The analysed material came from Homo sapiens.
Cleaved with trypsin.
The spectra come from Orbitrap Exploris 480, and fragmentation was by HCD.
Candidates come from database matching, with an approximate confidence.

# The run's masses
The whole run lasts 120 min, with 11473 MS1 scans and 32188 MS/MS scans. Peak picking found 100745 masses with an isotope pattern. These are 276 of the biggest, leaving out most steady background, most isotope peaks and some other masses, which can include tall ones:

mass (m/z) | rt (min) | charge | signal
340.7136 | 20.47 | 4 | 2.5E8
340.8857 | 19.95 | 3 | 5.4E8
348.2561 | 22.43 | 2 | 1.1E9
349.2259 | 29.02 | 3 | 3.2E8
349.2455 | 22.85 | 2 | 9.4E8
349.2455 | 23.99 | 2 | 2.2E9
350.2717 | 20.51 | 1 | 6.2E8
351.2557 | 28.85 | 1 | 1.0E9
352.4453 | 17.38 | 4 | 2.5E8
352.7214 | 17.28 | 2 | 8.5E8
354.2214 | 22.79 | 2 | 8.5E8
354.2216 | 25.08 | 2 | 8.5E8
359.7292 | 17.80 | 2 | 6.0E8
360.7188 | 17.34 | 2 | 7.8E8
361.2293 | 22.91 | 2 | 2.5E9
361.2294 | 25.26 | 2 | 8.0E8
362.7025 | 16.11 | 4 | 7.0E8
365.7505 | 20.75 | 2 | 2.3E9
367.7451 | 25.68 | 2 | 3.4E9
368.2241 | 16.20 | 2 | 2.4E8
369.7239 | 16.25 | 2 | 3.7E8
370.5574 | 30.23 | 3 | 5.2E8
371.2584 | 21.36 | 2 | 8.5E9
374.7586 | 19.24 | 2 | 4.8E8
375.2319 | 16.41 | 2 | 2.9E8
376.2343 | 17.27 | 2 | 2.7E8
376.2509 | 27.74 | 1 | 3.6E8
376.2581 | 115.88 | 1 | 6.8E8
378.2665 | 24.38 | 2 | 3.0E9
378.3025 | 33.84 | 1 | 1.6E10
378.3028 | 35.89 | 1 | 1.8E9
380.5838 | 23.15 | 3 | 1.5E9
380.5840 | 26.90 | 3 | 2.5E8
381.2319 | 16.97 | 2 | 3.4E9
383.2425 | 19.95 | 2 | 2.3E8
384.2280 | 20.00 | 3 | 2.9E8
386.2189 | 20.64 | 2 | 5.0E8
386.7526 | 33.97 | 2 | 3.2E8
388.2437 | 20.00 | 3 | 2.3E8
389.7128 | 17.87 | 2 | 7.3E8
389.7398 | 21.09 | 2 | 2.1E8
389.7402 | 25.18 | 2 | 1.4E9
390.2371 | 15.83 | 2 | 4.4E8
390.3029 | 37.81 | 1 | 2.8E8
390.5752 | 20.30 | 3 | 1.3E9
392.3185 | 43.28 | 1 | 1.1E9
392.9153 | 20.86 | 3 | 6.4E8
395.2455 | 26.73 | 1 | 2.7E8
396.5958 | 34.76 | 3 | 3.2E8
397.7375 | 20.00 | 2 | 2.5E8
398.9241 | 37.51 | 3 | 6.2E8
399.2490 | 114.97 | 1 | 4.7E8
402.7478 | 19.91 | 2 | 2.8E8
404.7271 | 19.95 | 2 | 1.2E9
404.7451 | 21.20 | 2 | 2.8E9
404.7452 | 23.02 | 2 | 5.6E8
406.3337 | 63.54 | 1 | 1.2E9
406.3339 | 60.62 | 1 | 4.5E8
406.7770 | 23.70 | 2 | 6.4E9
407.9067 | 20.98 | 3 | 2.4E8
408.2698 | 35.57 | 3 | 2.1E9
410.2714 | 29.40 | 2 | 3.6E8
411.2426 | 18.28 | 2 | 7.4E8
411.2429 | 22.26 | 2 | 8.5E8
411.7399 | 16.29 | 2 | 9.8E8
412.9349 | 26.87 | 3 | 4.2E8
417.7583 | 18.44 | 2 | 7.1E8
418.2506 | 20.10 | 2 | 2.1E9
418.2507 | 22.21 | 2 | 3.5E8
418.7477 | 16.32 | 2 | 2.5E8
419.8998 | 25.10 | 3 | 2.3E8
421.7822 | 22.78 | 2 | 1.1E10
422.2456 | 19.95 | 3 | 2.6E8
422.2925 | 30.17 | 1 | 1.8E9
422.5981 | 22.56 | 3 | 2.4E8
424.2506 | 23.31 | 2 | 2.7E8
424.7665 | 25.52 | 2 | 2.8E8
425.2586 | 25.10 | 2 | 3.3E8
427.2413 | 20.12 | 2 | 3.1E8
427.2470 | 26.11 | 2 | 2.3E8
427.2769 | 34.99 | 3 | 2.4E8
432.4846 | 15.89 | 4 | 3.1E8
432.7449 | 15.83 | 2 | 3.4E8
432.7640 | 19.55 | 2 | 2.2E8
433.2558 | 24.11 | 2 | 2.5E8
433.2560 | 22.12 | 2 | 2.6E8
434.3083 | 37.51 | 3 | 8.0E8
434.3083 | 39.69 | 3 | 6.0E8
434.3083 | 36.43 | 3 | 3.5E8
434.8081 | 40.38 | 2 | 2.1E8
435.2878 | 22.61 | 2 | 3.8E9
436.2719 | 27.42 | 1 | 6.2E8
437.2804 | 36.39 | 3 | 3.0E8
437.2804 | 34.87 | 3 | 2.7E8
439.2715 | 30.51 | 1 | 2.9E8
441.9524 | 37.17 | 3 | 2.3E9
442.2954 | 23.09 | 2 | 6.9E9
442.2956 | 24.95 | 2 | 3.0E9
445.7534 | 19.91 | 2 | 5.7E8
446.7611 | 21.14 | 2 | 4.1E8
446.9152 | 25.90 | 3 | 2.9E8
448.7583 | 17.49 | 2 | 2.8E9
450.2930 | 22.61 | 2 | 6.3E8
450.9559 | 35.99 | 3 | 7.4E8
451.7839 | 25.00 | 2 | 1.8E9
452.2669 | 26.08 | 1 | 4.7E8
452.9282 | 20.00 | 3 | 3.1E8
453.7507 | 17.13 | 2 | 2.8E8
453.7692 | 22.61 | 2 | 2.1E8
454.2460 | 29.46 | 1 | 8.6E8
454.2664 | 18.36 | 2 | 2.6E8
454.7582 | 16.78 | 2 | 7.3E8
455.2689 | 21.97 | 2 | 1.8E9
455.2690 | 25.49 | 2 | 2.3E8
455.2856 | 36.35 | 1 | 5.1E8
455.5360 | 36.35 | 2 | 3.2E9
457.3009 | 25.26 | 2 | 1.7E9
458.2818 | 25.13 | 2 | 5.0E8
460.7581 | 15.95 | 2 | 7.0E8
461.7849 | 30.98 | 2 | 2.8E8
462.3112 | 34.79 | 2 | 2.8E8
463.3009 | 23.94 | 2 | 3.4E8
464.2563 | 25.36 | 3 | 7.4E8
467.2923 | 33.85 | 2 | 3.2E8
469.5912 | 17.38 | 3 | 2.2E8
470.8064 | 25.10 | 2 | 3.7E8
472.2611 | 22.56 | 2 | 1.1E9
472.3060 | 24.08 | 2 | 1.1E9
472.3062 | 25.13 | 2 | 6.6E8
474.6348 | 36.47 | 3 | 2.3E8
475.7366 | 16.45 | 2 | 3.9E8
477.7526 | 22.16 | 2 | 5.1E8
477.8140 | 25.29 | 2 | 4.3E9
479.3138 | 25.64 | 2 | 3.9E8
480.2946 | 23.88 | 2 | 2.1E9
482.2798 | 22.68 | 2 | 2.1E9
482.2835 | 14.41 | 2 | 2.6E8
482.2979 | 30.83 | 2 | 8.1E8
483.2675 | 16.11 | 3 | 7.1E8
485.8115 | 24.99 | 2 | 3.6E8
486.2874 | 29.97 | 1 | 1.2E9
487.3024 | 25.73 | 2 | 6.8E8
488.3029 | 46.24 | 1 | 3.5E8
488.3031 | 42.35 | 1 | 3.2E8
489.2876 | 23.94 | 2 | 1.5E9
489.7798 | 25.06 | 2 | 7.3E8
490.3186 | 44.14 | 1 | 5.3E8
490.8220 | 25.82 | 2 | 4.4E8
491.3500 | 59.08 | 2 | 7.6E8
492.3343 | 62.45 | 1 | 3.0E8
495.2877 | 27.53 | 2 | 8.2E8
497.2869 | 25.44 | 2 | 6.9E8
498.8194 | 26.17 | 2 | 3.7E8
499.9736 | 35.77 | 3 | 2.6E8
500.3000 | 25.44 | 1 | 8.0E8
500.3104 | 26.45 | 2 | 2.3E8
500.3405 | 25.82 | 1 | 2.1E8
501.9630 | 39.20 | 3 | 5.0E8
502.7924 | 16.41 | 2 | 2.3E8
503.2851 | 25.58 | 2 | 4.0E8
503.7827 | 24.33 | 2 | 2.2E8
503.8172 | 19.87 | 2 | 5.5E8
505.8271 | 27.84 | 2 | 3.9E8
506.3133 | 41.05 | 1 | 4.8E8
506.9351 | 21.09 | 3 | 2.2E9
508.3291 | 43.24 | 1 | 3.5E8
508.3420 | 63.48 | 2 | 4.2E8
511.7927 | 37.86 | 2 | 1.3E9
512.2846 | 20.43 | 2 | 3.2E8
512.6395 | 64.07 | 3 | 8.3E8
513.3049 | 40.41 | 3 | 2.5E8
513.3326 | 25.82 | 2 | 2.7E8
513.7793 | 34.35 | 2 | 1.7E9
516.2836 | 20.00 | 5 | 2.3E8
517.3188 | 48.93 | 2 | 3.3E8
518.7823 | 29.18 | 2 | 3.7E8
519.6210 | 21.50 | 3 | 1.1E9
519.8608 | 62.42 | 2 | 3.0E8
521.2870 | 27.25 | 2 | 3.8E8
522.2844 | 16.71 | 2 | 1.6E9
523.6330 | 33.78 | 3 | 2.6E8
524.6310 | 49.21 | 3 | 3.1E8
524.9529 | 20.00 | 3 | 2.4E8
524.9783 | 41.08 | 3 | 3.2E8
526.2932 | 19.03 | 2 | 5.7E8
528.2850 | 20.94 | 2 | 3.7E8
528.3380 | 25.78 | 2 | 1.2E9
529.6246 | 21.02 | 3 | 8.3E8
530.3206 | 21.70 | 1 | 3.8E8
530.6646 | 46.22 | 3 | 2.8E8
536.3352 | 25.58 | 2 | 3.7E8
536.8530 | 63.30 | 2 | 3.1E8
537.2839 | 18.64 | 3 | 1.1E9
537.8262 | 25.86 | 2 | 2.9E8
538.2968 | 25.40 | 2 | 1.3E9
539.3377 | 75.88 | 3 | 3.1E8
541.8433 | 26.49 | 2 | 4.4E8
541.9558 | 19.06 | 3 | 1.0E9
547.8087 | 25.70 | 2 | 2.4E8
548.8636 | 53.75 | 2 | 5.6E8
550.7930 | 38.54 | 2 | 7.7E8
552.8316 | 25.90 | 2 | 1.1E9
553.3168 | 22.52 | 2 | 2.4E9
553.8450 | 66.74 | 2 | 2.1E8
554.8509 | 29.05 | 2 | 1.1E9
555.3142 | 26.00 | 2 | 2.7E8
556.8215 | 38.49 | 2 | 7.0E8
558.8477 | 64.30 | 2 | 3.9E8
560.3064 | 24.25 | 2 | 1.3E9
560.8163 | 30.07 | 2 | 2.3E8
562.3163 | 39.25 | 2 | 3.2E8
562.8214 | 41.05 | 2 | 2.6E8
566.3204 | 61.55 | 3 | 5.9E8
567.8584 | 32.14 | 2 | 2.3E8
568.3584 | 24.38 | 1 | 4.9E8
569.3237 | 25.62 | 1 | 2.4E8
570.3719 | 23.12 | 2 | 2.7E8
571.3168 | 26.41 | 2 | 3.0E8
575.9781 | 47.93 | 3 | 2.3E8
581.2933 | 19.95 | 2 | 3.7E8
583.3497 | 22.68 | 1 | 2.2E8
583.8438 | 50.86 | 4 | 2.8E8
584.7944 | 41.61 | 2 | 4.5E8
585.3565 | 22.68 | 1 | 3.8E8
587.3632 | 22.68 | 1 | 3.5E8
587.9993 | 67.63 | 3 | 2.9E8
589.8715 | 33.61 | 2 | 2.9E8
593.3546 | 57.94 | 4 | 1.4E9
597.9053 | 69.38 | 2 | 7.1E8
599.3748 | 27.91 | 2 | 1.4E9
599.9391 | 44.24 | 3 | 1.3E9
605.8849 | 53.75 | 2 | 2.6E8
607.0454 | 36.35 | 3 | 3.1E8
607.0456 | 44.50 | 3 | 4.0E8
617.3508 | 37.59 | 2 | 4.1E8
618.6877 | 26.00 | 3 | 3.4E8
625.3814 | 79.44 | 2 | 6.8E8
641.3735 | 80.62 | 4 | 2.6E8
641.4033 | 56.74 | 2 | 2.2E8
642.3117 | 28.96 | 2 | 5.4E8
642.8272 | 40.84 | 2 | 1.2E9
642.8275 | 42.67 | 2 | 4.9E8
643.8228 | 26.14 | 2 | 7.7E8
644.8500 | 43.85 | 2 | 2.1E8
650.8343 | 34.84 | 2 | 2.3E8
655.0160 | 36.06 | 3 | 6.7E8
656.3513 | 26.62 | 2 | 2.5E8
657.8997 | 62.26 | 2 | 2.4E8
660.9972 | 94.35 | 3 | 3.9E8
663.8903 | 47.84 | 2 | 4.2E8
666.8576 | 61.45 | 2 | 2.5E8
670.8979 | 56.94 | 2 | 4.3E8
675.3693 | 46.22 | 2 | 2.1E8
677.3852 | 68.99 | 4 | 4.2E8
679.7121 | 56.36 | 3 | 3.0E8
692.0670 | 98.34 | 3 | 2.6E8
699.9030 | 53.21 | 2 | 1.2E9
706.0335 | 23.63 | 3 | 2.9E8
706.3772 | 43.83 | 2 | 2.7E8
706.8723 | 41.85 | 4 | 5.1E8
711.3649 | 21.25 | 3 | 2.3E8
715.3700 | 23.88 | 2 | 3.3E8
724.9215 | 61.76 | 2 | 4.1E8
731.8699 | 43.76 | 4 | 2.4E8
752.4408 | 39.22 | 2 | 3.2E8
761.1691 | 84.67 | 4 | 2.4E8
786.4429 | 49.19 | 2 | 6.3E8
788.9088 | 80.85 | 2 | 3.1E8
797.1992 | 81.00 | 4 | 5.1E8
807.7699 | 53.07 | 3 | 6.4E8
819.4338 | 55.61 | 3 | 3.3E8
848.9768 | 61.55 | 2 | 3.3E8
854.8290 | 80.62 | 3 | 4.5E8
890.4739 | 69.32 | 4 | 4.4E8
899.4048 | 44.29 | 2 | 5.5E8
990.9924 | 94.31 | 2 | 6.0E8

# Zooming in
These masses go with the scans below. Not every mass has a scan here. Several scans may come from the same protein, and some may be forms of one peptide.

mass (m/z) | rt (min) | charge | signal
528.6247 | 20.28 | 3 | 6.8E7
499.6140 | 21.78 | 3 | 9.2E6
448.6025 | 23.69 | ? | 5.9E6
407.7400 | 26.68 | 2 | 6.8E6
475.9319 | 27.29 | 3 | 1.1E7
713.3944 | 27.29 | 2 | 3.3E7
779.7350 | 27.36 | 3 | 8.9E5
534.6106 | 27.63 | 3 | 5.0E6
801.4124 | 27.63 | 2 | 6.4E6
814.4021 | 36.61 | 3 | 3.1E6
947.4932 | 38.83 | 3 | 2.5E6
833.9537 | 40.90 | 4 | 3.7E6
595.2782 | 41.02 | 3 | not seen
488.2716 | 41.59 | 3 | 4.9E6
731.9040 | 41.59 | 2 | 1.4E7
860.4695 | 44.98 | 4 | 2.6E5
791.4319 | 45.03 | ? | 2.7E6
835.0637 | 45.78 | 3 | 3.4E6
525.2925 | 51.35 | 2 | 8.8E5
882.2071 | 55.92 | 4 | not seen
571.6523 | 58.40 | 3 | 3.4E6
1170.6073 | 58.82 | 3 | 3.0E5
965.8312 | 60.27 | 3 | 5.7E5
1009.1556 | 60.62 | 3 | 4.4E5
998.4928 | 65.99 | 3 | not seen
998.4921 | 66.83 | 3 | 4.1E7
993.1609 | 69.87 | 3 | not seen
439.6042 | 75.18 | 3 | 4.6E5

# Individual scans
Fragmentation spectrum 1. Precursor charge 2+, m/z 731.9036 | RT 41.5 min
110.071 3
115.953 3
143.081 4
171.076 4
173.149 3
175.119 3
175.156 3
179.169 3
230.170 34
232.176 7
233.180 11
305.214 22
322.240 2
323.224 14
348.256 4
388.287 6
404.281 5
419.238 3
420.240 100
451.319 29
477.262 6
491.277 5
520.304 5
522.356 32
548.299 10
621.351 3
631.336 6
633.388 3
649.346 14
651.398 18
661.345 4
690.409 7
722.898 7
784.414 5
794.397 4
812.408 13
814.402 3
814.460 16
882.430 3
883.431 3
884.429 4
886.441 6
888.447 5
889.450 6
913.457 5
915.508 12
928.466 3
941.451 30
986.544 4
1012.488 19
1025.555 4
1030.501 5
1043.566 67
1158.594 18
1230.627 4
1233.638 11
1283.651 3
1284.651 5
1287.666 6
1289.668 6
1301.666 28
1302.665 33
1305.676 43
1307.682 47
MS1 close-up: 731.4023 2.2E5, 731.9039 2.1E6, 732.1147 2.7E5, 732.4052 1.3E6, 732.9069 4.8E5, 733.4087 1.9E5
Rank 1: [+304.2071]-N[+0.9840]GATYEAK[+304.2071] - near certain, 99%
From: Serine protease HTRA1 (HTRA1, Q92743)
Fragment matches: y1 451.319, y2 522.356, y3 651.398, y4 814.460, y5 915.508, y6 986.544, y7 1043.566, b1 420.240, b2 477.262, b3 548.299, b4 649.346, b5 812.408, b6 941.451, b7 1012.488, y3-H2O 633.388, y7-H2O 1025.555, b4-H2O 631.336, b5-H2O 794.397, a3 520.304, a4 621.351, a5 784.414, a6 913.457, parent-H2O++ 722.898, intact tag 305.214

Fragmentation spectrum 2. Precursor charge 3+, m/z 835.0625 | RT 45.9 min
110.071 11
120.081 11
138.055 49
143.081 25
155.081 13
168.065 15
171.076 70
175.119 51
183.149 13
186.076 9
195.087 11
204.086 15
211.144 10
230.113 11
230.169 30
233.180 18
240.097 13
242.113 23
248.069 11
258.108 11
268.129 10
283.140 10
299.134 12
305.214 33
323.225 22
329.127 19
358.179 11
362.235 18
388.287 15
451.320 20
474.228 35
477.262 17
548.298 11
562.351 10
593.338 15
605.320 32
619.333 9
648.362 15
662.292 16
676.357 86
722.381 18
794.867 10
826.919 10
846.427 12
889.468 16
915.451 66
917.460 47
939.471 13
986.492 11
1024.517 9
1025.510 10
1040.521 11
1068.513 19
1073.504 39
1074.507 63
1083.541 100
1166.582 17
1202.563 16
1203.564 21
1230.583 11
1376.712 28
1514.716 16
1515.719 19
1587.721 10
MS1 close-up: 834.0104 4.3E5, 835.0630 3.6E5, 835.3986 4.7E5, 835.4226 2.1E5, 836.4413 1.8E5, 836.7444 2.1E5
Rank 1: [+304.2071]-GDAGAP[+15.9949]GAP[+15.9949]GSQGAP[+15.9949]GLQGMP[+15.9949]GER - toss-up, 40%
From: Collagen alpha-1(I) chain (COL1A1, P02452), if the peptide is right
Fragment matches: y1 175.119, y4 474.228, y6 662.292, y10 1073.504, b1 362.235, b2 477.262, b3 548.298, b4 605.320, b5 676.357, b7 846.427, b8 917.460, a5 648.362, a8 889.468, int(P[+15.9949]GS-H2O) 240.097, int(GAP[+15.9949]) 242.113, int(P[+15.9949]GS) 258.108, int(GAP[+15.9949]G) 299.134, intact tag 305.214

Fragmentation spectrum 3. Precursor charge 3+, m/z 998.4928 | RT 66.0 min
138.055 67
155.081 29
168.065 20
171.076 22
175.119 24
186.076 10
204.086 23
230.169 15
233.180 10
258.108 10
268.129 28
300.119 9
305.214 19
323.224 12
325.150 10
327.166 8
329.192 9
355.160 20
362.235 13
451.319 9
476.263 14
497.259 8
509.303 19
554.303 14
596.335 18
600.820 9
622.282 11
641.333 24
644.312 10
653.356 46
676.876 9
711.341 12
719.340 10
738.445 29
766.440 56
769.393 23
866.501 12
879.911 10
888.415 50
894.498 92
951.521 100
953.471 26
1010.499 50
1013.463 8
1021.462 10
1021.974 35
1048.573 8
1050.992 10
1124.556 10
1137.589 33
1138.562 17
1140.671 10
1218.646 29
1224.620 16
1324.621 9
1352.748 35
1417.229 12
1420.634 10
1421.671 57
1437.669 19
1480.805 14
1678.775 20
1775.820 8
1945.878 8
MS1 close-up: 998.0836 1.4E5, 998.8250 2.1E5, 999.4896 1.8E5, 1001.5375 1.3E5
Rank 1: [+304.2071]-GFSGLQGPP[+15.9949]GPPGSP[+15.9949]GEQGPSGASGPAGPR - toss-up, 45%; [+304.2071]-GFSGLQGPP[+15.9949]GPP[+15.9949]GSPGEQGPSGASGPAGPR - long shot, 30%
Same sequence; the site is what is uncertain.
From: Collagen alpha-1(I) chain (COL1A1, P02452), if the peptide is right
Fragment matches for the first candidate: y1 175.119, y3 329.192, y6 554.303, y7 641.333, y9 769.393, y11 953.471, y12 1010.499, y13 1138.562, y15 1324.621, y16 1437.669, y16++ 719.340, y19 1678.775, y20 1775.820, y20++ 888.415, y22 1945.878, y23++ 1021.974, b1 362.235, b2 509.303, b3 596.335, b4 653.356, b5 766.440, b6 894.498, b7 951.521, b8 1048.573, b10 1218.646, y16-NH3 1420.634, y20-NH3++ 879.911, y23-NH3++ 1013.463, a5 738.445, a6 866.501, int(GP) 155.081, int(P[+15.9949]G) 171.076, int(EQ) 258.108, int(GPP[+15.9949]) 268.129, int(P[+15.9949]GE) 300.119, int(GPP[+15.9949]G) 325.150, int(PGSP[+15.9949]) 355.160, intact tag 305.214

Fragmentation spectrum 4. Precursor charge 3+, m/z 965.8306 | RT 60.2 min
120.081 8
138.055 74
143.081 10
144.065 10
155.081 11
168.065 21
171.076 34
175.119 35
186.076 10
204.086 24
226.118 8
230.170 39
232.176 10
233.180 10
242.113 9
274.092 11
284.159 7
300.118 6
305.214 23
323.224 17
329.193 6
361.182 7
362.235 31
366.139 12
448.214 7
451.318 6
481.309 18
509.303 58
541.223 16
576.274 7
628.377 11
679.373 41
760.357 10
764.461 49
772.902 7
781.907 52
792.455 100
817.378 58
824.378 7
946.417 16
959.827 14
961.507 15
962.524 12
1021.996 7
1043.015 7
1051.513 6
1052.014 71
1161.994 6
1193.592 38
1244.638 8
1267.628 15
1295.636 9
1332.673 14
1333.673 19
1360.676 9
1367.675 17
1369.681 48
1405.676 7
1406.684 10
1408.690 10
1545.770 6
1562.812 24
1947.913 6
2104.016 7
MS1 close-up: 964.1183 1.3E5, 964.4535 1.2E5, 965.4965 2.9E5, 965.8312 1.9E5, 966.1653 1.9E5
Rank 1: [+304.2071]-GFP[+15.9949]GLP[+15.9949]GP[+15.9949]SGEP[+15.9949]GK[+304.2071]QGPSGASGER - long shot, 35%
From: Collagen alpha-1(I) chain (COL1A1, P02452), if the peptide is right
Fragment matches: y1 175.119, y3 361.182, y4 448.214, y6 576.274, y8 760.357, y9 817.378, y19 2104.016, y23++ 1267.628, b1 362.235, b2 509.303, b4 679.373, b5 792.455, b7 962.524, a2 481.309, a5 764.461, parent-H2O+++ 959.827, int(GPS) 242.113, int(P[+15.9949]GL) 284.159, int(GEP[+15.9949]) 300.118, immonium F 120.081, intact tag 305.214

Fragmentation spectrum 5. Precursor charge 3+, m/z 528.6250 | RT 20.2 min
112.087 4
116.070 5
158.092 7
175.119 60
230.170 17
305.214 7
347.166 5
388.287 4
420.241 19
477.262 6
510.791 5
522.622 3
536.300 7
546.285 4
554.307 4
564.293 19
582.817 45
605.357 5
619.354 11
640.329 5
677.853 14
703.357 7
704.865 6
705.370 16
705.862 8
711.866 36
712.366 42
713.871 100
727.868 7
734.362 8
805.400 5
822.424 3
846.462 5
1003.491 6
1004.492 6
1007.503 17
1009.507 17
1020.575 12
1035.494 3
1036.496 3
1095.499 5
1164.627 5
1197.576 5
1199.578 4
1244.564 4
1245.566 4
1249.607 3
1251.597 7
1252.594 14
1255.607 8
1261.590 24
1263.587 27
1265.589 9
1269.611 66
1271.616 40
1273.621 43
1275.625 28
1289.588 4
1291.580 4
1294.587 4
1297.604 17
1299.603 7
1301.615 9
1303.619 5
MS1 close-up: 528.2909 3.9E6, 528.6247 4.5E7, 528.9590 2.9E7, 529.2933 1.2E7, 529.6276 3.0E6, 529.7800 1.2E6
Rank 1: [+304.2071]-DGSP[+15.9949]GAK[+304.2071]GDR - likely, 70%
From: Collagen alpha-1(I) chain (COL1A1, P02452), if the peptide is right
Fragment matches: y1 175.119, y3 347.166, y7 1020.575, y7++ 510.791, y8++ 554.307, y9 1164.627, y9++ 582.817, b1 420.241, b2 477.262, b3 564.293, b5 734.362, b6 805.400, b7++ 619.354, y1-NH3 158.092, b3-H2O 546.285, a3 536.300, parent-H2O+++ 522.622, int(K[+304.2071]GD) 605.357, int(P[+15.9949]GAK[+304.2071]GD) 846.462, immonium R-NH3 112.087, intact tag 305.214

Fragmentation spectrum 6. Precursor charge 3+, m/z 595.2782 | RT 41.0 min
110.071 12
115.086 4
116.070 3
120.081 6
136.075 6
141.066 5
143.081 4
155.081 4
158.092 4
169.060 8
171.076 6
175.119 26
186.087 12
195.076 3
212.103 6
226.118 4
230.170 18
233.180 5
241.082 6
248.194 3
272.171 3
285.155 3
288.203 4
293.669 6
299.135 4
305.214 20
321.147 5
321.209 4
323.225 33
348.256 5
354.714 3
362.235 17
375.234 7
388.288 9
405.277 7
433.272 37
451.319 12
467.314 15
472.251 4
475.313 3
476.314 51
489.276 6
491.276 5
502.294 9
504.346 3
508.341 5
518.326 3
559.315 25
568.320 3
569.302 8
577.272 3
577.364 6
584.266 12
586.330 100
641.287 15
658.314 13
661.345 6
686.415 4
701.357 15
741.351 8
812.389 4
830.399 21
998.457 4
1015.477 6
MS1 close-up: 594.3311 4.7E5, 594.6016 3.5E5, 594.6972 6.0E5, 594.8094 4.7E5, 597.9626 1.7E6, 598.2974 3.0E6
Rank 1: [+304.2071]-GAC[+47.9847]GQGQEDPNSLR - very likely, 90%
From: Serine protease HTRA1 (HTRA1, Q92743)
Fragment matches: y1 175.119, y2 288.203, y3 375.234, y4 489.276, y5 586.330, y5++ 293.669, y6 701.357, y7 830.399, y9 1015.477, b1 362.235, b2 433.272, b3 584.266, b4 641.287, y1-NH3 158.092, y4-NH3 472.251, y5-H2O 568.320, y5-NH3 569.302, y5-NH3++ 285.155, y7-H2O 812.389, y9-NH3 998.457, a2 405.277, int(GQ) 186.087, int(PN) 212.103, int(PNS) 299.135, intact tag 305.214

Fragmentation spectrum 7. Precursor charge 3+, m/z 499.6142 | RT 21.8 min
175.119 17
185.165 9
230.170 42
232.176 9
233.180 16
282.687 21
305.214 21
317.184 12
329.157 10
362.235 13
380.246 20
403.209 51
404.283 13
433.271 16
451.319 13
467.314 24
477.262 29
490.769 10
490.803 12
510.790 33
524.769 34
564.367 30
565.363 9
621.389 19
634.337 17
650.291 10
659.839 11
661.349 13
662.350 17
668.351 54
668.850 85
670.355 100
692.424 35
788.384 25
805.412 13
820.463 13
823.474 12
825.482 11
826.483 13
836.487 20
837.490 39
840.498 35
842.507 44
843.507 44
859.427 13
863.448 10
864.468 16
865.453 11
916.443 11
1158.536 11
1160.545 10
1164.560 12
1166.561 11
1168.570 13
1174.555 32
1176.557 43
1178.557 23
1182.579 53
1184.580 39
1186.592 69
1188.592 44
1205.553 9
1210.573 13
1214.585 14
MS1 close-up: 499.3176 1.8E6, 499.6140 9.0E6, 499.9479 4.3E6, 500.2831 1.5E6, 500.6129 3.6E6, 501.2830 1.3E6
Rank 1: [+304.2071]-GDRGDAGP[+15.9949]K[+304.2071] - very likely, 90%
From: Collagen alpha-1(I) chain (COL1A1, P02452)
Fragment matches: y1 451.319, y2 564.367, y2++ 282.687, y3 621.389, y4 692.424, y6 864.468, y7++ 510.790, b1 362.235, b2 477.262, b3++ 317.184, b5 805.412, b5++ 403.209, b5-NH3 788.384, b6-NH3 859.427, b7-NH3 916.443, int(DRG) 329.157, intact tag 305.214

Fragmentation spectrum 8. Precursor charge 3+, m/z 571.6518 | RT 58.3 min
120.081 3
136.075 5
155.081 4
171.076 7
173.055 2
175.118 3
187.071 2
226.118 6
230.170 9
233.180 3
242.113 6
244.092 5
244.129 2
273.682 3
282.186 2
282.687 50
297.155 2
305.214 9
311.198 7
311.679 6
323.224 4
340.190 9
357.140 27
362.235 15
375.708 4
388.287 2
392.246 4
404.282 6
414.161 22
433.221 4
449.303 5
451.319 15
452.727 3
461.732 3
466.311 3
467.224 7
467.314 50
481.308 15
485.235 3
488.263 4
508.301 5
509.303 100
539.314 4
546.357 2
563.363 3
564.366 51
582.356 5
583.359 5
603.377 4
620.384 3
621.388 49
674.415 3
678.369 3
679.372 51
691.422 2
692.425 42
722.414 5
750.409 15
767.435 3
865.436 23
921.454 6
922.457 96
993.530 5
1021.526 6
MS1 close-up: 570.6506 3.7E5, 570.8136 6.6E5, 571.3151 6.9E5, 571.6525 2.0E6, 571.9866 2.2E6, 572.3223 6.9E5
Rank 1: [+304.2071]-GFP[+15.9949]GADGVAGP[+15.9949]K[+304.2071] - likely, 75%
From: Collagen alpha-1(I) chain (COL1A1, P02452), if the peptide is right
Fragment matches: y1 451.319, y2 564.366, y2++ 282.687, y3 621.388, y3++ 311.198, y4 692.425, b1 362.235, b2 509.303, b4 679.372, b5 750.409, b6 865.436, b7 922.457, b8 1021.526, y2-H2O 546.357, y3-H2O 603.377, y4-H2O 674.415, a2 481.308, a5 722.414, a8 993.530, int(P[+15.9949]G) 171.076, int(DG) 173.055, int(AD) 187.071, int(P[+15.9949]GA) 242.113, int(GAD) 244.092, int(P[+15.9949]GAD) 357.140, int(P[+15.9949]GADG) 414.161, immonium F 120.081, intact tag 305.214

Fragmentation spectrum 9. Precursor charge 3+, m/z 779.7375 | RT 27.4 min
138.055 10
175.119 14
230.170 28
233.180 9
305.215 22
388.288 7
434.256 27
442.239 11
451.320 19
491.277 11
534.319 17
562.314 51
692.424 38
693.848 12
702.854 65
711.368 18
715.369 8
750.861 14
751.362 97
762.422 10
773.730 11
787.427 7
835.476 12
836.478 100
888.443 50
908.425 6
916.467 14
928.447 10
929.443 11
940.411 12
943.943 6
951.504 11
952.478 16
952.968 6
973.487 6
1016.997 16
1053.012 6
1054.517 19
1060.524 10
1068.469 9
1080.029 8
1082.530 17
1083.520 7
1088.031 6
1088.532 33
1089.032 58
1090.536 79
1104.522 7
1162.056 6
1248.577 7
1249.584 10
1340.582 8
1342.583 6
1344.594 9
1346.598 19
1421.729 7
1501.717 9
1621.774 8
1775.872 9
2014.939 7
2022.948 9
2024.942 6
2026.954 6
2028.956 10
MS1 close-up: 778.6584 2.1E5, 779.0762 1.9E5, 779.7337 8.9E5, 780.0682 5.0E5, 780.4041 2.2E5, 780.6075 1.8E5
Rank 1: [+304.2071]-EGAPGAEGSP[+15.9949]GRDGSP[+15.9949]GAK[+304.2071] - likely, 70%
From: Collagen alpha-1(I) chain (COL1A1, P02452), if the peptide is right
Fragment matches: y1 451.320, y4 692.424, y6 836.478, y7 951.504, y12 1421.729, y12++ 711.368, y16 1775.872, y16++ 888.443, y18++ 952.478, b1 434.256, b2 491.277, b3 562.314, b6 787.427, b7 916.467, b8 973.487, b9 1060.524, b12++ 693.848, b13 1501.717, b13++ 751.362, b17++ 908.425, b18++ 943.943, y5-NH3 762.422, y12-NH3++ 702.854, a3 534.319, parent-H2O+++ 773.730, intact tag 305.215

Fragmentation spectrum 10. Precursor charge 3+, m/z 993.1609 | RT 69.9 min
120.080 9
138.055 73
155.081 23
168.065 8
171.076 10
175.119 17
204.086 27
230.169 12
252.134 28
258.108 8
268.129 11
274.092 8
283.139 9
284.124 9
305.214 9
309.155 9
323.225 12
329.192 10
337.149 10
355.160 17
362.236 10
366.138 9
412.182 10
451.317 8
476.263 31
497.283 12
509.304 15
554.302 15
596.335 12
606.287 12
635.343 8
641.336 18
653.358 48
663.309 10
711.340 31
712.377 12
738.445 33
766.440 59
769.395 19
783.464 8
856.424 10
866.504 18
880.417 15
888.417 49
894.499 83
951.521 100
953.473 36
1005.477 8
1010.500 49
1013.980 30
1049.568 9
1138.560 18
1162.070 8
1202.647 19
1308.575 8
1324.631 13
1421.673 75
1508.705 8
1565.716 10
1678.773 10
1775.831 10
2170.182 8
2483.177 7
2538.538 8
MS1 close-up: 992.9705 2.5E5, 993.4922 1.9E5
Rank 1: [+304.2071]-GFSGLQGPPGPP[+15.9949]GSPGEQGPSGASGPAGPR - very likely, 85%
From: Collagen alpha-1(I) chain (COL1A1, P02452)
Fragment matches: y1 175.119, y3 329.192, y5 497.283, y6 554.302, y7 641.336, y8 712.377, y9 769.395, y10 856.424, y11 953.473, y12 1010.500, y13 1138.560, y15 1324.631, y16 1421.673, y16++ 711.340, y17 1508.705, y18 1565.716, y19 1678.773, y20 1775.831, y20++ 888.417, y23++ 1013.980, b1 362.236, b2 509.304, b3 596.335, b4 653.358, b5 766.440, b6 894.499, b7 951.521, b10 1202.647, b4-H2O 635.343, a5 738.445, a6 866.504, int(GP) 155.081, int(P[+15.9949]G) 171.076, int(GPP) 252.134, int(EQ) 258.108, int(GPP[+15.9949]) 268.129, int(QGP) 283.139, int(PGE) 284.124, int(GPPG) 309.155, int(PP[+15.9949]GS) 355.160, int(PGEQ) 412.182, immonium F 120.080, intact tag 305.214

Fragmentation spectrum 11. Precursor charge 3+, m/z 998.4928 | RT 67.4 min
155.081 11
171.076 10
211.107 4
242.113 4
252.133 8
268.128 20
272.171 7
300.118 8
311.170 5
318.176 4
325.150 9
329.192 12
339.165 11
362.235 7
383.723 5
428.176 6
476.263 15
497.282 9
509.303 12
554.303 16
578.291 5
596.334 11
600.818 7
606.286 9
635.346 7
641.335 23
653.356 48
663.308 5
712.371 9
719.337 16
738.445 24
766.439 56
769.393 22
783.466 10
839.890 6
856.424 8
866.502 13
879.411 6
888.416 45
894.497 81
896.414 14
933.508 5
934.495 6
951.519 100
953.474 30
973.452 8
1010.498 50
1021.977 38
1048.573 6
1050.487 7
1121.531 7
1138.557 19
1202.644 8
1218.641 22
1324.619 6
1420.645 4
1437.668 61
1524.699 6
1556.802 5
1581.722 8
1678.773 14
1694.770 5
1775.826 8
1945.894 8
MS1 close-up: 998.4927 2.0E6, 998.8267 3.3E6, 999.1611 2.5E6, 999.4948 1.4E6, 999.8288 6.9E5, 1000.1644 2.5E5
Against scan 10, the neutral mass is about 16.00 Da heavier. Recurring here: scan 10's y10, y11, y12, y13, y15, y19, y20 and y20++. Moved by the same mass, divided by the ion's charge: scan 10's b10 to 1218.641, y16 to 1437.668, y16++ to 719.337, y17 to 1524.699, y18 to 1581.722.
Rank 1: [+304.2071]-GFSGLQGPP[+15.9949]GPPGSP[+15.9949]GEQGPSGASGPAGPR - likely, 70%
From: Collagen alpha-1(I) chain (COL1A1, P02452), if the peptide is right
Fragment matches: y2 272.171, y3 329.192, y5 497.282, y6 554.303, y7 641.335, y8 712.371, y9 769.393, y10 856.424, y11 953.474, y12 1010.498, y13 1138.557, y15 1324.619, y16 1437.668, y16++ 719.337, y17 1524.699, y18 1581.722, y19 1678.773, y19++ 839.890, y20 1775.826, y20++ 888.416, y22 1945.894, y22++ 973.452, y23++ 1021.977, y24++ 1050.487, b1 362.235, b2 509.303, b3 596.334, b4 653.356, b5 766.439, b6 894.497, b7 951.519, b8 1048.573, b10 1218.641, b14 1556.802, y13-NH3 1121.531, y16-NH3 1420.645, y20-H2O++ 879.411, b4-H2O 635.346, b7-H2O 933.508, b7-NH3 934.495, a5 738.445, a6 866.502, int(GP) 155.081, int(P[+15.9949]G) 171.076, int(PP[+15.9949]) 211.107, int(PGS) 242.113, int(GPP) 252.133, int(GPP[+15.9949]) 268.128, int(P[+15.9949]GE) 300.118, int(GPP[+15.9949]G) 325.150, int(PPGS) 339.165, int(P[+15.9949]GEQ) 428.176

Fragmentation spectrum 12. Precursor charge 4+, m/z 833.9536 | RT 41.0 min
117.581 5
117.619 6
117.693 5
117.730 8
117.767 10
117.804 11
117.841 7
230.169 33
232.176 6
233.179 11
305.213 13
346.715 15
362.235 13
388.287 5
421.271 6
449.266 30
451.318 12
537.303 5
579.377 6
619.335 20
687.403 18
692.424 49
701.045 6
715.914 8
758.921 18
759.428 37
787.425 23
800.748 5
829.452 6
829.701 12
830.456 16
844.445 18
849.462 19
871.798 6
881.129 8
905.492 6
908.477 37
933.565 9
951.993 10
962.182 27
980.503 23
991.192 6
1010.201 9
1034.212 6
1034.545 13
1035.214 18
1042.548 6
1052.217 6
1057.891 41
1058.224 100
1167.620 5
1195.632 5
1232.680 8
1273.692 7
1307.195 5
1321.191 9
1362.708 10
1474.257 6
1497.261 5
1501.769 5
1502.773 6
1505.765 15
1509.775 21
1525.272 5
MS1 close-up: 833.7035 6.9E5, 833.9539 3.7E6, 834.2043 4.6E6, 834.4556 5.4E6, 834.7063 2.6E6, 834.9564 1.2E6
Rank 1: [+304.2071]-GSP[+15.9949]GPAGPK[+304.2071]GSP[+15.9949]GEAGRP[+15.9949]GEAGLP[+15.9949]GAK[+304.2071] - likely, 75%
From: Collagen alpha-1(I) chain (COL1A1, P02452), if the peptide is right
Fragment matches: y1 451.318, y3 579.377, y4 692.424, y4++ 346.715, y7 933.565, y10 1232.680, y13++ 758.921, y16++ 908.477, y17++ 951.993, y18++ 980.503, y20+++ 830.456, y21++ 1273.692, y21+++ 849.462, y23+++ 905.492, y25+++ 962.182, y26+++ 991.192, b1 362.235, b2 449.266, b4 619.335, b6 787.425, b7 844.445, b9++ 687.403, b10++ 715.914, b11++ 759.428, b17+++ 701.045, b20+++ 800.748, b23++ 1321.191, b23+++ 881.129, b17-NH3++ 1042.548, a2 421.271, parent-H2O++++ 829.452, parent-NH3++++ 829.701, intact tag 305.213

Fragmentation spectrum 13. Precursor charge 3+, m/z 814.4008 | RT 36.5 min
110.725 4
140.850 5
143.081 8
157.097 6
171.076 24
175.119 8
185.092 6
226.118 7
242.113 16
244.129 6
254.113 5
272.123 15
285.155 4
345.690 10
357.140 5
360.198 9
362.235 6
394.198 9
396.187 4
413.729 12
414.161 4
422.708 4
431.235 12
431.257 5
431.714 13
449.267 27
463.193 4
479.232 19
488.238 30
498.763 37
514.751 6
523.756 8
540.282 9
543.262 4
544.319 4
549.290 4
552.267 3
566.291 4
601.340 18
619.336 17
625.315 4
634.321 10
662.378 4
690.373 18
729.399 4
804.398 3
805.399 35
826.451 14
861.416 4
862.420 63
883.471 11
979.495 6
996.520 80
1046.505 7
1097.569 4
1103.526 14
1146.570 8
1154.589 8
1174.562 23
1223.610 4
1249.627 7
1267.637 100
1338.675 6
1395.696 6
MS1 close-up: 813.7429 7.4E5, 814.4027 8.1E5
Rank 1: [+304.2071]-GSP[+15.9949]GADGP[+15.9949]AGAP[+15.9949]GTP[+15.9949]GPQGIAGQR - likely, 75%
From: Collagen alpha-1(I) chain (COL1A1, P02452), if the peptide is right
Fragment matches: y1 175.119, y3 360.198, y4 431.235, y5 544.319, y6 601.340, y7 729.399, y8 826.451, y8++ 413.729, y9 883.471, y10 996.520, y10++ 498.763, y11 1097.569, y11++ 549.290, y12 1154.589, y13 1267.637, y13++ 634.321, y14 1338.675, y15 1395.696, b1 362.235, b2 449.267, b4 619.336, b5 690.373, b6 805.399, b7 862.420, b9 1046.505, b10 1103.526, b11 1174.562, y10-NH3 979.495, y11-H2O++ 540.282, y13-H2O 1249.627, y13-H2O++ 625.315, b2-H2O 431.257, a5 662.378, a11 1146.570, int(P[+15.9949]G-CO) 143.081, int(P[+15.9949]A-CO) 157.097, int(P[+15.9949]G) 171.076, int(P[+15.9949]A) 185.092, int(PQ) 226.118, int(P[+15.9949]GA) 242.113, int(P[+15.9949]GT-H2O) 254.113, int(P[+15.9949]GT) 272.123, int(P[+15.9949]GAD) 357.140, int(P[+15.9949]GPQ) 396.187, int(P[+15.9949]GADG) 414.161, int(P[+15.9949]GPQGI) 566.291

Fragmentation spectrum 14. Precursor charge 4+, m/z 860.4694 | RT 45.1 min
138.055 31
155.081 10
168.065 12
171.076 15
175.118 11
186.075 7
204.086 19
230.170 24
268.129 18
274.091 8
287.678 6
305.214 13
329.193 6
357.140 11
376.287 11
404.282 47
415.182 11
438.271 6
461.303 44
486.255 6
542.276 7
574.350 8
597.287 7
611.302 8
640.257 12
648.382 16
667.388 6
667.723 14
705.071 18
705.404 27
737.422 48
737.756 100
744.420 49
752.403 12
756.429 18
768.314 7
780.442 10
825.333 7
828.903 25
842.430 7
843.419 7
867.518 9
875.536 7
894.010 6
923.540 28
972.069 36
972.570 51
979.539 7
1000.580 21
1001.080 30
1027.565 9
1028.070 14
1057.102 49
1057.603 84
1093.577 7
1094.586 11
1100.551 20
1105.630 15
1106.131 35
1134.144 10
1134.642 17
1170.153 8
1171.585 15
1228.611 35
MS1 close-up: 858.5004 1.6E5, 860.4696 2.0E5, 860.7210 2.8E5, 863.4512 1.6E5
Rank 1: [+304.2071]-VGP[+15.9949]P[+15.9949]GPSGNAGPP[+15.9949]GPP[+15.9949]GP[+15.9949]AGK[+304.2071]EGGK[+304.2071]GPR - long shot, 10%; [+304.2071]-VGP[+15.9949]P[+15.9949]GPSGNAGPP[+15.9949]GP[+15.9949]P[+15.9949]GPAGK[+304.2071]EGGK[+304.2071]GPR - long shot, 10%; [+304.2071]-VGP[+15.9949]P[+15.9949]GPSGNAGP[+15.9949]P[+15.9949]GPP[+15.9949]GPAGK[+304.2071]EGGK[+304.2071]GPR - long shot, 10%; [+304.2071]-VGP[+15.9949]P[+15.9949]GP[+15.9949]SGNAGPP[+15.9949]GPP[+15.9949]GPAGK[+304.2071]EGGK[+304.2071]GPR - long shot, 5%
Same sequence; the site is what is uncertain.
From: Collagen alpha-1(I) chain (COL1A1, P02452), if the peptide is right
Fragment matches for the first candidate: y1 175.118, y3 329.193, y6 875.536, y6++ 438.271, b1 404.282, b2 461.303, b3 574.350, b5 744.420, a1 376.287, intact tag 305.214

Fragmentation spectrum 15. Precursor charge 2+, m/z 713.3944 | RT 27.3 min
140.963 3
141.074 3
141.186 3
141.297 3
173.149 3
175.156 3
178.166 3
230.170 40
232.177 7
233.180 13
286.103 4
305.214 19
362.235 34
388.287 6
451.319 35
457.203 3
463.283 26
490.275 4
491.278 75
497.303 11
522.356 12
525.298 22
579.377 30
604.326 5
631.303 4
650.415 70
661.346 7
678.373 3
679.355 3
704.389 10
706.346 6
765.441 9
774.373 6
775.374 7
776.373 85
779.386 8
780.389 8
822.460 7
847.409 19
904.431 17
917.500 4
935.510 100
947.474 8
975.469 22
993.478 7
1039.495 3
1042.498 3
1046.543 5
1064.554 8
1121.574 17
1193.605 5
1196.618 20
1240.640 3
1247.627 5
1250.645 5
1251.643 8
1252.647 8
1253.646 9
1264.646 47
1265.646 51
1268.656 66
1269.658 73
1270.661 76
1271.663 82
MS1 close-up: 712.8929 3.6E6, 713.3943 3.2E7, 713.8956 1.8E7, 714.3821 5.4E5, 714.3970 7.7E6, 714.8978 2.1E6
Rank 1: [+304.2071]-GEP[+15.9949]GDAGAK[+304.2071] - very likely, 90%
From: Collagen alpha-1(I) chain (COL1A1, P02452)
Fragment matches: y1 451.319, y2 522.356, y3 579.377, y4 650.415, y5 765.441, y6 822.460, y7 935.510, y8 1064.554, b1 362.235, b2 491.278, b3 604.326, b4 661.346, b5 776.373, b6 847.409, b7 904.431, b8 975.469, y7-H2O 917.500, y8-H2O 1046.543, a2 463.283, a8 947.474, parent-H2O++ 704.389, int(P[+15.9949]GD) 286.103, intact tag 305.214

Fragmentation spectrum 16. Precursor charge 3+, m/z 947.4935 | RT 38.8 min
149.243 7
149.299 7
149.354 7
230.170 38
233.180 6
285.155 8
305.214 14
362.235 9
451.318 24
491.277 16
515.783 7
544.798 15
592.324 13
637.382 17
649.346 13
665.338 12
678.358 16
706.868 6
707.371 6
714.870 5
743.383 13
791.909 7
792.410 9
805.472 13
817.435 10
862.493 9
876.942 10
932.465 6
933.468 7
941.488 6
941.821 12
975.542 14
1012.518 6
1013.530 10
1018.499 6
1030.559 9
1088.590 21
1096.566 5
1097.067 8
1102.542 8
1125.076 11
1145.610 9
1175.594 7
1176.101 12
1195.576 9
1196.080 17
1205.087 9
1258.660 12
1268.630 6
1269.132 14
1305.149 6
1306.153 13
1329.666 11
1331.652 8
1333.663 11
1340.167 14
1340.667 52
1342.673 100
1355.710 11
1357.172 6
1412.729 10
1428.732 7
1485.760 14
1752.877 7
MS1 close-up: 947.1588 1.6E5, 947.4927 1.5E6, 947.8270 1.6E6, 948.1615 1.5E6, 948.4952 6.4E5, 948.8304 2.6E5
Rank 1: [+304.2071]-GETGPAGRP[+15.9949]GEVGPP[+15.9949]GP[+15.9949]P[+15.9949]GPAGEK[+304.2071] - likely, 70%
From: Collagen alpha-1(I) chain (COL1A1, P02452), if the peptide is right
Fragment matches: y1 451.318, y3 637.382, y5 805.472, y6 862.493, y7 975.542, y8 1088.590, y8++ 544.798, y9 1145.610, y10 1258.660, y11 1355.710, y11++ 678.358, y12 1412.729, y12++ 706.868, y18++ 1012.518, y20++ 1096.566, y21++ 1125.076, y22++ 1175.594, b1 362.235, b2 491.277, b3 592.324, b4 649.346, b6 817.435, b8 1030.559, b8++ 515.783, b11 1329.666, b11++ 665.338, b12 1428.732, b12++ 714.870, b13 1485.760, b13++ 743.383, b14++ 791.909, b16 1752.877, b16++ 876.942, b17++ 933.468, b19++ 1018.499, b21++ 1102.542, b23++ 1195.576, b8-NH3 1013.530, parent-H2O+++ 941.488, parent-NH3+++ 941.821, intact tag 305.214, y12++ M+1 707.371, b14++ M+1 792.410, y20++ M+1 1097.067, y22++ M+1 1176.101, b23++ M+1 1196.080

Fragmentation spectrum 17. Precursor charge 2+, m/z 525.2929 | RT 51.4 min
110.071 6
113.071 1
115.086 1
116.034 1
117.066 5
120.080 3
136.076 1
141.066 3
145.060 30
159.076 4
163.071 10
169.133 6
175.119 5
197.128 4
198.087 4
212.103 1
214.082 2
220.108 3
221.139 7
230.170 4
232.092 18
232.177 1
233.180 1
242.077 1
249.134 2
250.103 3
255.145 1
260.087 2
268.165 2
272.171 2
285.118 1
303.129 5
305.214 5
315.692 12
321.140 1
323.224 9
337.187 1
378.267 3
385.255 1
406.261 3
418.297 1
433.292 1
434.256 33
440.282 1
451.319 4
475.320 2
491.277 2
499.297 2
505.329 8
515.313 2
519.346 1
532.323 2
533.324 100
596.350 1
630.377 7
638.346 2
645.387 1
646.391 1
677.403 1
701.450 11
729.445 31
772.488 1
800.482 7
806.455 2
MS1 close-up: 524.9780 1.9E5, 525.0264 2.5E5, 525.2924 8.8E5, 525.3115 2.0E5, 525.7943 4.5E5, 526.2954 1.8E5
Rank 1: [+304.2071]-EVPVASGS - near certain, 99%
From: Serine protease HTRA1 (HTRA1, Q92743)
Fragment matches: y2 163.071, y3 250.103, y4 321.140, b1 434.256, b2 533.324, b3 630.377, b4 729.445, b5 800.482, y2-H2O 145.060, y3-H2O 232.092, y4-H2O 303.129, b2-H2O 515.313, a1 406.261, a2 505.329, a4 701.450, a5 772.488, int(AS-H2O) 141.066, int(AS) 159.076, int(VP-CO) 169.133, int(VP) 197.128, int(PVA) 268.165, intact tag 305.214

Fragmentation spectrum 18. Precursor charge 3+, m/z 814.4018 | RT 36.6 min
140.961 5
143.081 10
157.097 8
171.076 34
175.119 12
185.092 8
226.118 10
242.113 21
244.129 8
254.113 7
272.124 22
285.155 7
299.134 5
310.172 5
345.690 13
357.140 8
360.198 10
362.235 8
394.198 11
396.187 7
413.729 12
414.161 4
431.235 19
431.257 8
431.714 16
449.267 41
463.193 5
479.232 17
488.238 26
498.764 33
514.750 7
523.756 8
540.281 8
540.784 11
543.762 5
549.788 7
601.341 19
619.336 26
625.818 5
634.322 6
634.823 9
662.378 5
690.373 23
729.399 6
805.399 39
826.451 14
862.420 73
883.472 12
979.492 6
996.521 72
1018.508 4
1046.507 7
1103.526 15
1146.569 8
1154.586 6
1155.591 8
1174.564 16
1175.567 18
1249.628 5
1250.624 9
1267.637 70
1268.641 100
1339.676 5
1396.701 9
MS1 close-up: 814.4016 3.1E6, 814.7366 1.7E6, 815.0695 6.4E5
Rank 1: [+304.2071]-GSP[+15.9949]GADGP[+15.9949]AGAP[+15.9949]GTP[+15.9949]GPQGIAGQR - likely, 75%
From: Collagen alpha-1(I) chain (COL1A1, P02452), if the peptide is right
Fragment matches: y1 175.119, y3 360.198, y4 431.235, y6 601.341, y7 729.399, y8 826.451, y8++ 413.729, y9 883.472, y10 996.521, y10++ 498.764, y12 1154.586, y13 1267.637, y13++ 634.322, b1 362.235, b2 449.267, b4 619.336, b5 690.373, b6 805.399, b7 862.420, b9 1046.507, b10 1103.526, b11 1174.564, y10-NH3 979.492, y11-H2O++ 540.281, y13-H2O 1249.628, b2-H2O 431.257, a5 662.378, a9 1018.508, a11 1146.569, int(P[+15.9949]G-CO) 143.081, int(P[+15.9949]A-CO) 157.097, int(P[+15.9949]G) 171.076, int(P[+15.9949]A) 185.092, int(PQ) 226.118, int(P[+15.9949]GA) 242.113, int(P[+15.9949]GT-H2O) 254.113, int(P[+15.9949]GT) 272.124, int(GP[+15.9949]AG) 299.134, int(P[+15.9949]GAD) 357.140, int(P[+15.9949]GPQ) 396.187, int(P[+15.9949]GADG) 414.161, y13++ M+1 634.823, y12 M+1 1155.591, b11 M+1 1175.567, y13 M+1 1268.641

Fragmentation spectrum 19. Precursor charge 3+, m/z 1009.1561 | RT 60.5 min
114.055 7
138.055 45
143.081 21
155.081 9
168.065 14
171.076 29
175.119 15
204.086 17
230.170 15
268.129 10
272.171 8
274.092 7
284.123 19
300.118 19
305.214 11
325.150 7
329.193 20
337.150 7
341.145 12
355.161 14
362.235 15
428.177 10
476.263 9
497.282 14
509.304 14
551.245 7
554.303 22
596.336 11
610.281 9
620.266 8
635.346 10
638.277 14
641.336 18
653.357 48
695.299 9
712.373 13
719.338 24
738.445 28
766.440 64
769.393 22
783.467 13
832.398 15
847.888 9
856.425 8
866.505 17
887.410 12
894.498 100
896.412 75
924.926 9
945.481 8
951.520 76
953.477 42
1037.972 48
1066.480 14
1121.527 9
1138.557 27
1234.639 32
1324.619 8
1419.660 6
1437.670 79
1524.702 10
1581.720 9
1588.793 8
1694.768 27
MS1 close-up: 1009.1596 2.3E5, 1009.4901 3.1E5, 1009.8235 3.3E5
Against scan 10, this peptide measures about 47.99 Da heavier. Recurring here: that scan's y6, y7, y8, y9, y10, y11, y13 and y15. Moved by the same mass, divided by the ion's charge: scan 10's y23++ to 1037.972.
Rank 1: [+304.2071]-GFSGLQGP[+15.9949]P[+15.9949]GPP[+15.9949]GSP[+15.9949]GEQGPSGASGPAGPR - very likely, 90%
From: Collagen alpha-1(I) chain (COL1A1, P02452)
Fragment matches: y1 175.119, y2 272.171, y3 329.193, y5 497.282, y6 554.303, y7 641.336, y8 712.373, y9 769.393, y10 856.425, y11 953.477, y13 1138.557, y15 1324.619, y16 1437.670, y16++ 719.338, y17 1524.702, y18 1581.720, y19 1694.768, y19++ 847.888, y20++ 896.412, y21++ 924.926, y23++ 1037.972, y24++ 1066.480, b1 362.235, b2 509.304, b3 596.336, b4 653.357, b5 766.440, b6 894.498, b7 951.520, b10 1234.639, b14 1588.793, y13-NH3 1121.527, y16-H2O 1419.660, y20-H2O++ 887.410, b4-H2O 635.346, a5 738.445, a6 866.505, int(GP[+15.9949]-CO) 143.081, int(GP) 155.081, int(GP[+15.9949]) 171.076, int(P[+15.9949]GP) 268.129, int(GP[+15.9949]P[+15.9949]) 284.123, int(P[+15.9949]GE) 300.118, int(GPP[+15.9949]G) 325.150, int(GP[+15.9949]P[+15.9949]G) 341.145, int(PP[+15.9949]GS) 355.161, int(P[+15.9949]GEQ) 428.177, int(P[+15.9949]P[+15.9949]GPP[+15.9949]G) 551.245, intact tag 305.214

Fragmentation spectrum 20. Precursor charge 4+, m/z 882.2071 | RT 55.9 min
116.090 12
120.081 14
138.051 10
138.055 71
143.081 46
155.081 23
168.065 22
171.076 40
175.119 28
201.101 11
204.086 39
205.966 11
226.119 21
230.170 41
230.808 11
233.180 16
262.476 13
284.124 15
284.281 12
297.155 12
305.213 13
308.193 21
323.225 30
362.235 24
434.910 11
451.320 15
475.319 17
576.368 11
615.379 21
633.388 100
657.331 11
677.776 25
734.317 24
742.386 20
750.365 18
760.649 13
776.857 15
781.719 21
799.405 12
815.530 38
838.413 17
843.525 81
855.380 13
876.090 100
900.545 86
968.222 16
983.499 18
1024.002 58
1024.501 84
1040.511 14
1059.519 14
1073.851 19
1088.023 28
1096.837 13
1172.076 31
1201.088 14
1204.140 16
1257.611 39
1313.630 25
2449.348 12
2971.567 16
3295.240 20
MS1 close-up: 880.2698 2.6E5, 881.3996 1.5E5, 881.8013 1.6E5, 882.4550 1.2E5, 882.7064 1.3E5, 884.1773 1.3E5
Rank 1: [+304.2071]-GLTGPIGP[+15.9949]P[+15.9949]GPAGAP[+15.9949]GDK[+304.2071]GESGP[+15.9949]SGP[+15.9949]AGPTGAR - long shot, 10%; [+304.2071]-GLTGPIGP[+15.9949]P[+15.9949]GPAGAP[+15.9949]GDK[+304.2071]GESGP[+15.9949]SGPAGP[+15.9949]TGAR - long shot, 10%; [+304.2071]-GLTGPIGP[+15.9949]P[+15.9949]GP[+15.9949]AGAP[+15.9949]GDK[+304.2071]GESGPSGP[+15.9949]AGPTGAR - long shot, 5%; [+304.2071]-GLTGPIGP[+15.9949]P[+15.9949]GP[+15.9949]AGAP[+15.9949]GDK[+304.2071]GESGPSGPAGP[+15.9949]TGAR - long shot, 5%
Same sequence; the site is what is uncertain.
From: Collagen alpha-1(I) chain (COL1A1, P02452), if the peptide is right
Fragment matches for the first candidate: y1 175.119, y8 742.386, y9 799.405, y19++ 1024.002, y20++ 1059.519, y21++ 1088.023, y23++ 1172.076, y23+++ 781.719, y25+++ 838.413, y26++ 1313.630, y26+++ 876.090, b1 362.235, b2 475.319, b3 576.368, b4 633.388, b6 843.525, b7 900.545, b4-H2O 615.379, a6 815.530, int(GP[+15.9949]-CO) 143.081, int(GP) 155.081, int(GP[+15.9949]) 171.076, int(GPA) 226.119, int(GP[+15.9949]P[+15.9949]) 284.124, int(PAGA) 297.155, intact tag 305.213, y19++ M+1 1024.501

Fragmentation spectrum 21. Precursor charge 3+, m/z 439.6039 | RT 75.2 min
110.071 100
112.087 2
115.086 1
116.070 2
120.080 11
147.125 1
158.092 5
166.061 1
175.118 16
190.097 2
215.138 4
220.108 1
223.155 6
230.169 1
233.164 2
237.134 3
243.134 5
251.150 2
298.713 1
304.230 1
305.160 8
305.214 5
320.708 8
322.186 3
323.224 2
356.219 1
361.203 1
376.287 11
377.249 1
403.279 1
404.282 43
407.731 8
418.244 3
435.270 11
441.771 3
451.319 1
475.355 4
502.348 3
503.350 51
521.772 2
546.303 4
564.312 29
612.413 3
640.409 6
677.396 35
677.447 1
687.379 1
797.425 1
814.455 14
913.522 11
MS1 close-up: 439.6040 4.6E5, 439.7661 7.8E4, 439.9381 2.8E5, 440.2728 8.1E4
Rank 1: [+304.2071]-VVHIELFR - near certain, 99%
From: Serine protease HTRA1 (HTRA1, Q92743)
Fragment matches: y1 175.118, y2 322.186, y3 435.270, y4 564.312, y5 677.396, y6 814.455, y6++ 407.731, y7 913.522, b1 404.282, b2 503.350, b3 640.409, b3++ 320.708, b4++ 377.249, b5++ 441.771, y1-NH3 158.092, y2-NH3 305.160, y3-NH3 418.244, y4-H2O 546.303, y6-NH3 797.425, a1 376.287, a2 475.355, a3 612.413, int(IE-CO) 215.138, int(HI-CO) 223.155, int(VH) 237.134, int(IE) 243.134, int(HI) 251.150, int(IEL) 356.219, immonium H 110.071, immonium R-NH3 112.087, immonium F 120.080, intact tag 305.214

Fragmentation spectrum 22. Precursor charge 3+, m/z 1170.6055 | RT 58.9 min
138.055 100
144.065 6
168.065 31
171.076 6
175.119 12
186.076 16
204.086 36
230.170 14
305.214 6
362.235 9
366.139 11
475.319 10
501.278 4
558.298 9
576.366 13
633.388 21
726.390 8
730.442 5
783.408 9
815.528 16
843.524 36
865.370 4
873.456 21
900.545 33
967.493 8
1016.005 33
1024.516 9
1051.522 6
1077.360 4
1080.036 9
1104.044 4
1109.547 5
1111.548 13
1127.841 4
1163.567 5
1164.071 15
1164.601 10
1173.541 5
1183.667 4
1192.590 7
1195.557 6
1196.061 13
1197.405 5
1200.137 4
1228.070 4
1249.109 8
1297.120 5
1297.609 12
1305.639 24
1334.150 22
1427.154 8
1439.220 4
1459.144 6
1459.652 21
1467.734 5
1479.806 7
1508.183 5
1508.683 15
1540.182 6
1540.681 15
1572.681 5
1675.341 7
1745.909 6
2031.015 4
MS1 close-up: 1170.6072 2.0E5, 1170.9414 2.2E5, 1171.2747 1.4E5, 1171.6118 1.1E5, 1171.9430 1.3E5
Rank 1: unassigned

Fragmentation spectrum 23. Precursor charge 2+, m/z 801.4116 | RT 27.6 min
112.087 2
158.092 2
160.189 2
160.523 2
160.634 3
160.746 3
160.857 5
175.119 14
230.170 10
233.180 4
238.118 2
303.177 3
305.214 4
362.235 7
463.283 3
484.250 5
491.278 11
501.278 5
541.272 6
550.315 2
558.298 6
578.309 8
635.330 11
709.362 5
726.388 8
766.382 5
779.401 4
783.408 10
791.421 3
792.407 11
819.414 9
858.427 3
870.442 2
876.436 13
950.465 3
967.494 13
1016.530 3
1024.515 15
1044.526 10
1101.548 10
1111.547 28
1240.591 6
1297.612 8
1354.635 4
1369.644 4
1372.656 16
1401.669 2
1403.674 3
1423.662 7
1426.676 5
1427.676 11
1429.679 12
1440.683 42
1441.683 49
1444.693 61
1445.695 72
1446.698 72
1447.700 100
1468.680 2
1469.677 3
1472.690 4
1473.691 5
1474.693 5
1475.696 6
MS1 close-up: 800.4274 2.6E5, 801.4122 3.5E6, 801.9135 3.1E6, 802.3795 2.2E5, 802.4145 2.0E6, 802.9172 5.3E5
Rank 1: [+304.2071]-GESGPSGPAGPTGAR - near certain, 99%
From: Collagen alpha-1(I) chain (COL1A1, P02452)
Fragment matches: y1 175.119, y3 303.177, y5 501.278, y6 558.298, y8 726.388, y9 783.408, y10 870.442, y11 967.494, y11++ 484.250, y12 1024.515, y13 1111.547, y14 1240.591, b1 362.235, b2 491.278, b3 578.309, b4 635.330, b6 819.414, b7 876.436, b9 1044.526, b10 1101.548, y1-NH3 158.092, y6-NH3 541.272, y8-NH3 709.362, y9-NH3 766.382, y11-NH3 950.465, b7-H2O 858.427, a2 463.283, a3 550.315, a6 791.421, a9 1016.530, parent-H2O++ 792.407, immonium R-NH3 112.087, intact tag 305.214

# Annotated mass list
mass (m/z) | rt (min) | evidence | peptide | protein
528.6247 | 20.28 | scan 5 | [+304.2071]-DGSP[+15.9949]GAK[+304.2071]GDR (uncertain) | COL1A1, if the peptide is right
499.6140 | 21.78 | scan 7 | [+304.2071]-GDRGDAGP[+15.9949]K[+304.2071] | COL1A1
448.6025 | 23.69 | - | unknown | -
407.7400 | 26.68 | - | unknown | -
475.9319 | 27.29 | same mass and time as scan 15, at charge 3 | [+304.2071]-GEP[+15.9949]GDAGAK[+304.2071] | COL1A1
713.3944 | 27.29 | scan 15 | [+304.2071]-GEP[+15.9949]GDAGAK[+304.2071] | COL1A1
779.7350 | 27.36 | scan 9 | [+304.2071]-EGAPGAEGSP[+15.9949]GRDGSP[+15.9949]GAK[+304.2071] (uncertain) | COL1A1, if the peptide is right
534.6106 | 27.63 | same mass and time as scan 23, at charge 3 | [+304.2071]-GESGPSGPAGPTGAR | COL1A1
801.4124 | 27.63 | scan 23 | [+304.2071]-GESGPSGPAGPTGAR | COL1A1
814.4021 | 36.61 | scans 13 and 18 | [+304.2071]-GSP[+15.9949]GADGP[+15.9949]AGAP[+15.9949]GTP[+15.9949]GPQGIAGQR (uncertain) | COL1A1, if the peptide is right
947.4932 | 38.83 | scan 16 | [+304.2071]-GETGPAGRP[+15.9949]GEVGPP[+15.9949]GP[+15.9949]P[+15.9949]GPAGEK[+304.2071] (uncertain) | COL1A1, if the peptide is right
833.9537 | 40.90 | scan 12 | [+304.2071]-GSP[+15.9949]GPAGPK[+304.2071]GSP[+15.9949]GEAGRP[+15.9949]GEAGLP[+15.9949]GAK[+304.2071] (uncertain) | COL1A1, if the peptide is right
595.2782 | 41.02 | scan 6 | [+304.2071]-GAC[+47.9847]GQGQEDPNSLR | HTRA1
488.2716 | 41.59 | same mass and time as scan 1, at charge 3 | [+304.2071]-N[+0.9840]GATYEAK[+304.2071] | HTRA1
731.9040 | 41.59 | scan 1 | [+304.2071]-N[+0.9840]GATYEAK[+304.2071] | HTRA1
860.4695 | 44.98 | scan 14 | [+304.2071]-VGP[+15.9949]P[+15.9949]GPSGNAGPP[+15.9949]GPP[+15.9949]GP[+15.9949]AGK[+304.2071]EGGK[+304.2071]GPR (only a guess) | COL1A1, if the peptide is right
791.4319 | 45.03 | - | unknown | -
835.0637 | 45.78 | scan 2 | [+304.2071]-GDAGAP[+15.9949]GAP[+15.9949]GSQGAP[+15.9949]GLQGMP[+15.9949]GER (only a guess) | COL1A1, if the peptide is right
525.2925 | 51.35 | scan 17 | [+304.2071]-EVPVASGS | HTRA1
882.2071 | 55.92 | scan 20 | [+304.2071]-GLTGPIGP[+15.9949]P[+15.9949]GPAGAP[+15.9949]GDK[+304.2071]GESGP[+15.9949]SGP[+15.9949]AGPTGAR (only a guess) | COL1A1, if the peptide is right
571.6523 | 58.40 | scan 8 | [+304.2071]-GFP[+15.9949]GADGVAGP[+15.9949]K[+304.2071] (uncertain) | COL1A1, if the peptide is right
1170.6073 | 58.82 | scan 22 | unknown | -
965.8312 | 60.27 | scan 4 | [+304.2071]-GFP[+15.9949]GLP[+15.9949]GP[+15.9949]SGEP[+15.9949]GK[+304.2071]QGPSGASGER (only a guess) | COL1A1, if the peptide is right
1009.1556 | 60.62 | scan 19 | [+304.2071]-GFSGLQGP[+15.9949]P[+15.9949]GPP[+15.9949]GSP[+15.9949]GEQGPSGASGPAGPR | COL1A1
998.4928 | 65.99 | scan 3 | [+304.2071]-GFSGLQGPP[+15.9949]GPPGSP[+15.9949]GEQGPSGASGPAGPR (only a guess) | COL1A1, if the peptide is right
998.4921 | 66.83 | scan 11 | [+304.2071]-GFSGLQGPP[+15.9949]GPPGSP[+15.9949]GEQGPSGASGPAGPR (uncertain) | COL1A1, if the peptide is right
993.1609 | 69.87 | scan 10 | [+304.2071]-GFSGLQGPPGPP[+15.9949]GSPGEQGPSGASGPAGPR | COL1A1
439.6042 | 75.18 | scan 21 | [+304.2071]-VVHIELFR | HTRA1

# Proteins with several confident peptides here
- Scans 1, 6, 17 and 21: 4 peptides of Serine protease HTRA1 (HTRA1, Q92743). These scans cover residues 153-166, 183-190, 198-205 and 234-241 of its 480 residues.
- Scans 7, 10, 15, 19 and 23: 4 peptides of Collagen alpha-1(I) chain (COL1A1, P02452). These scans cover residues 743-751, 782-796, 827-835 and 1112-1141 of its 1464 residues. Scans 2, 3, 4, 5, 8, 9, 11, 12, 13, 14, 16, 18 and 20 may belong here too.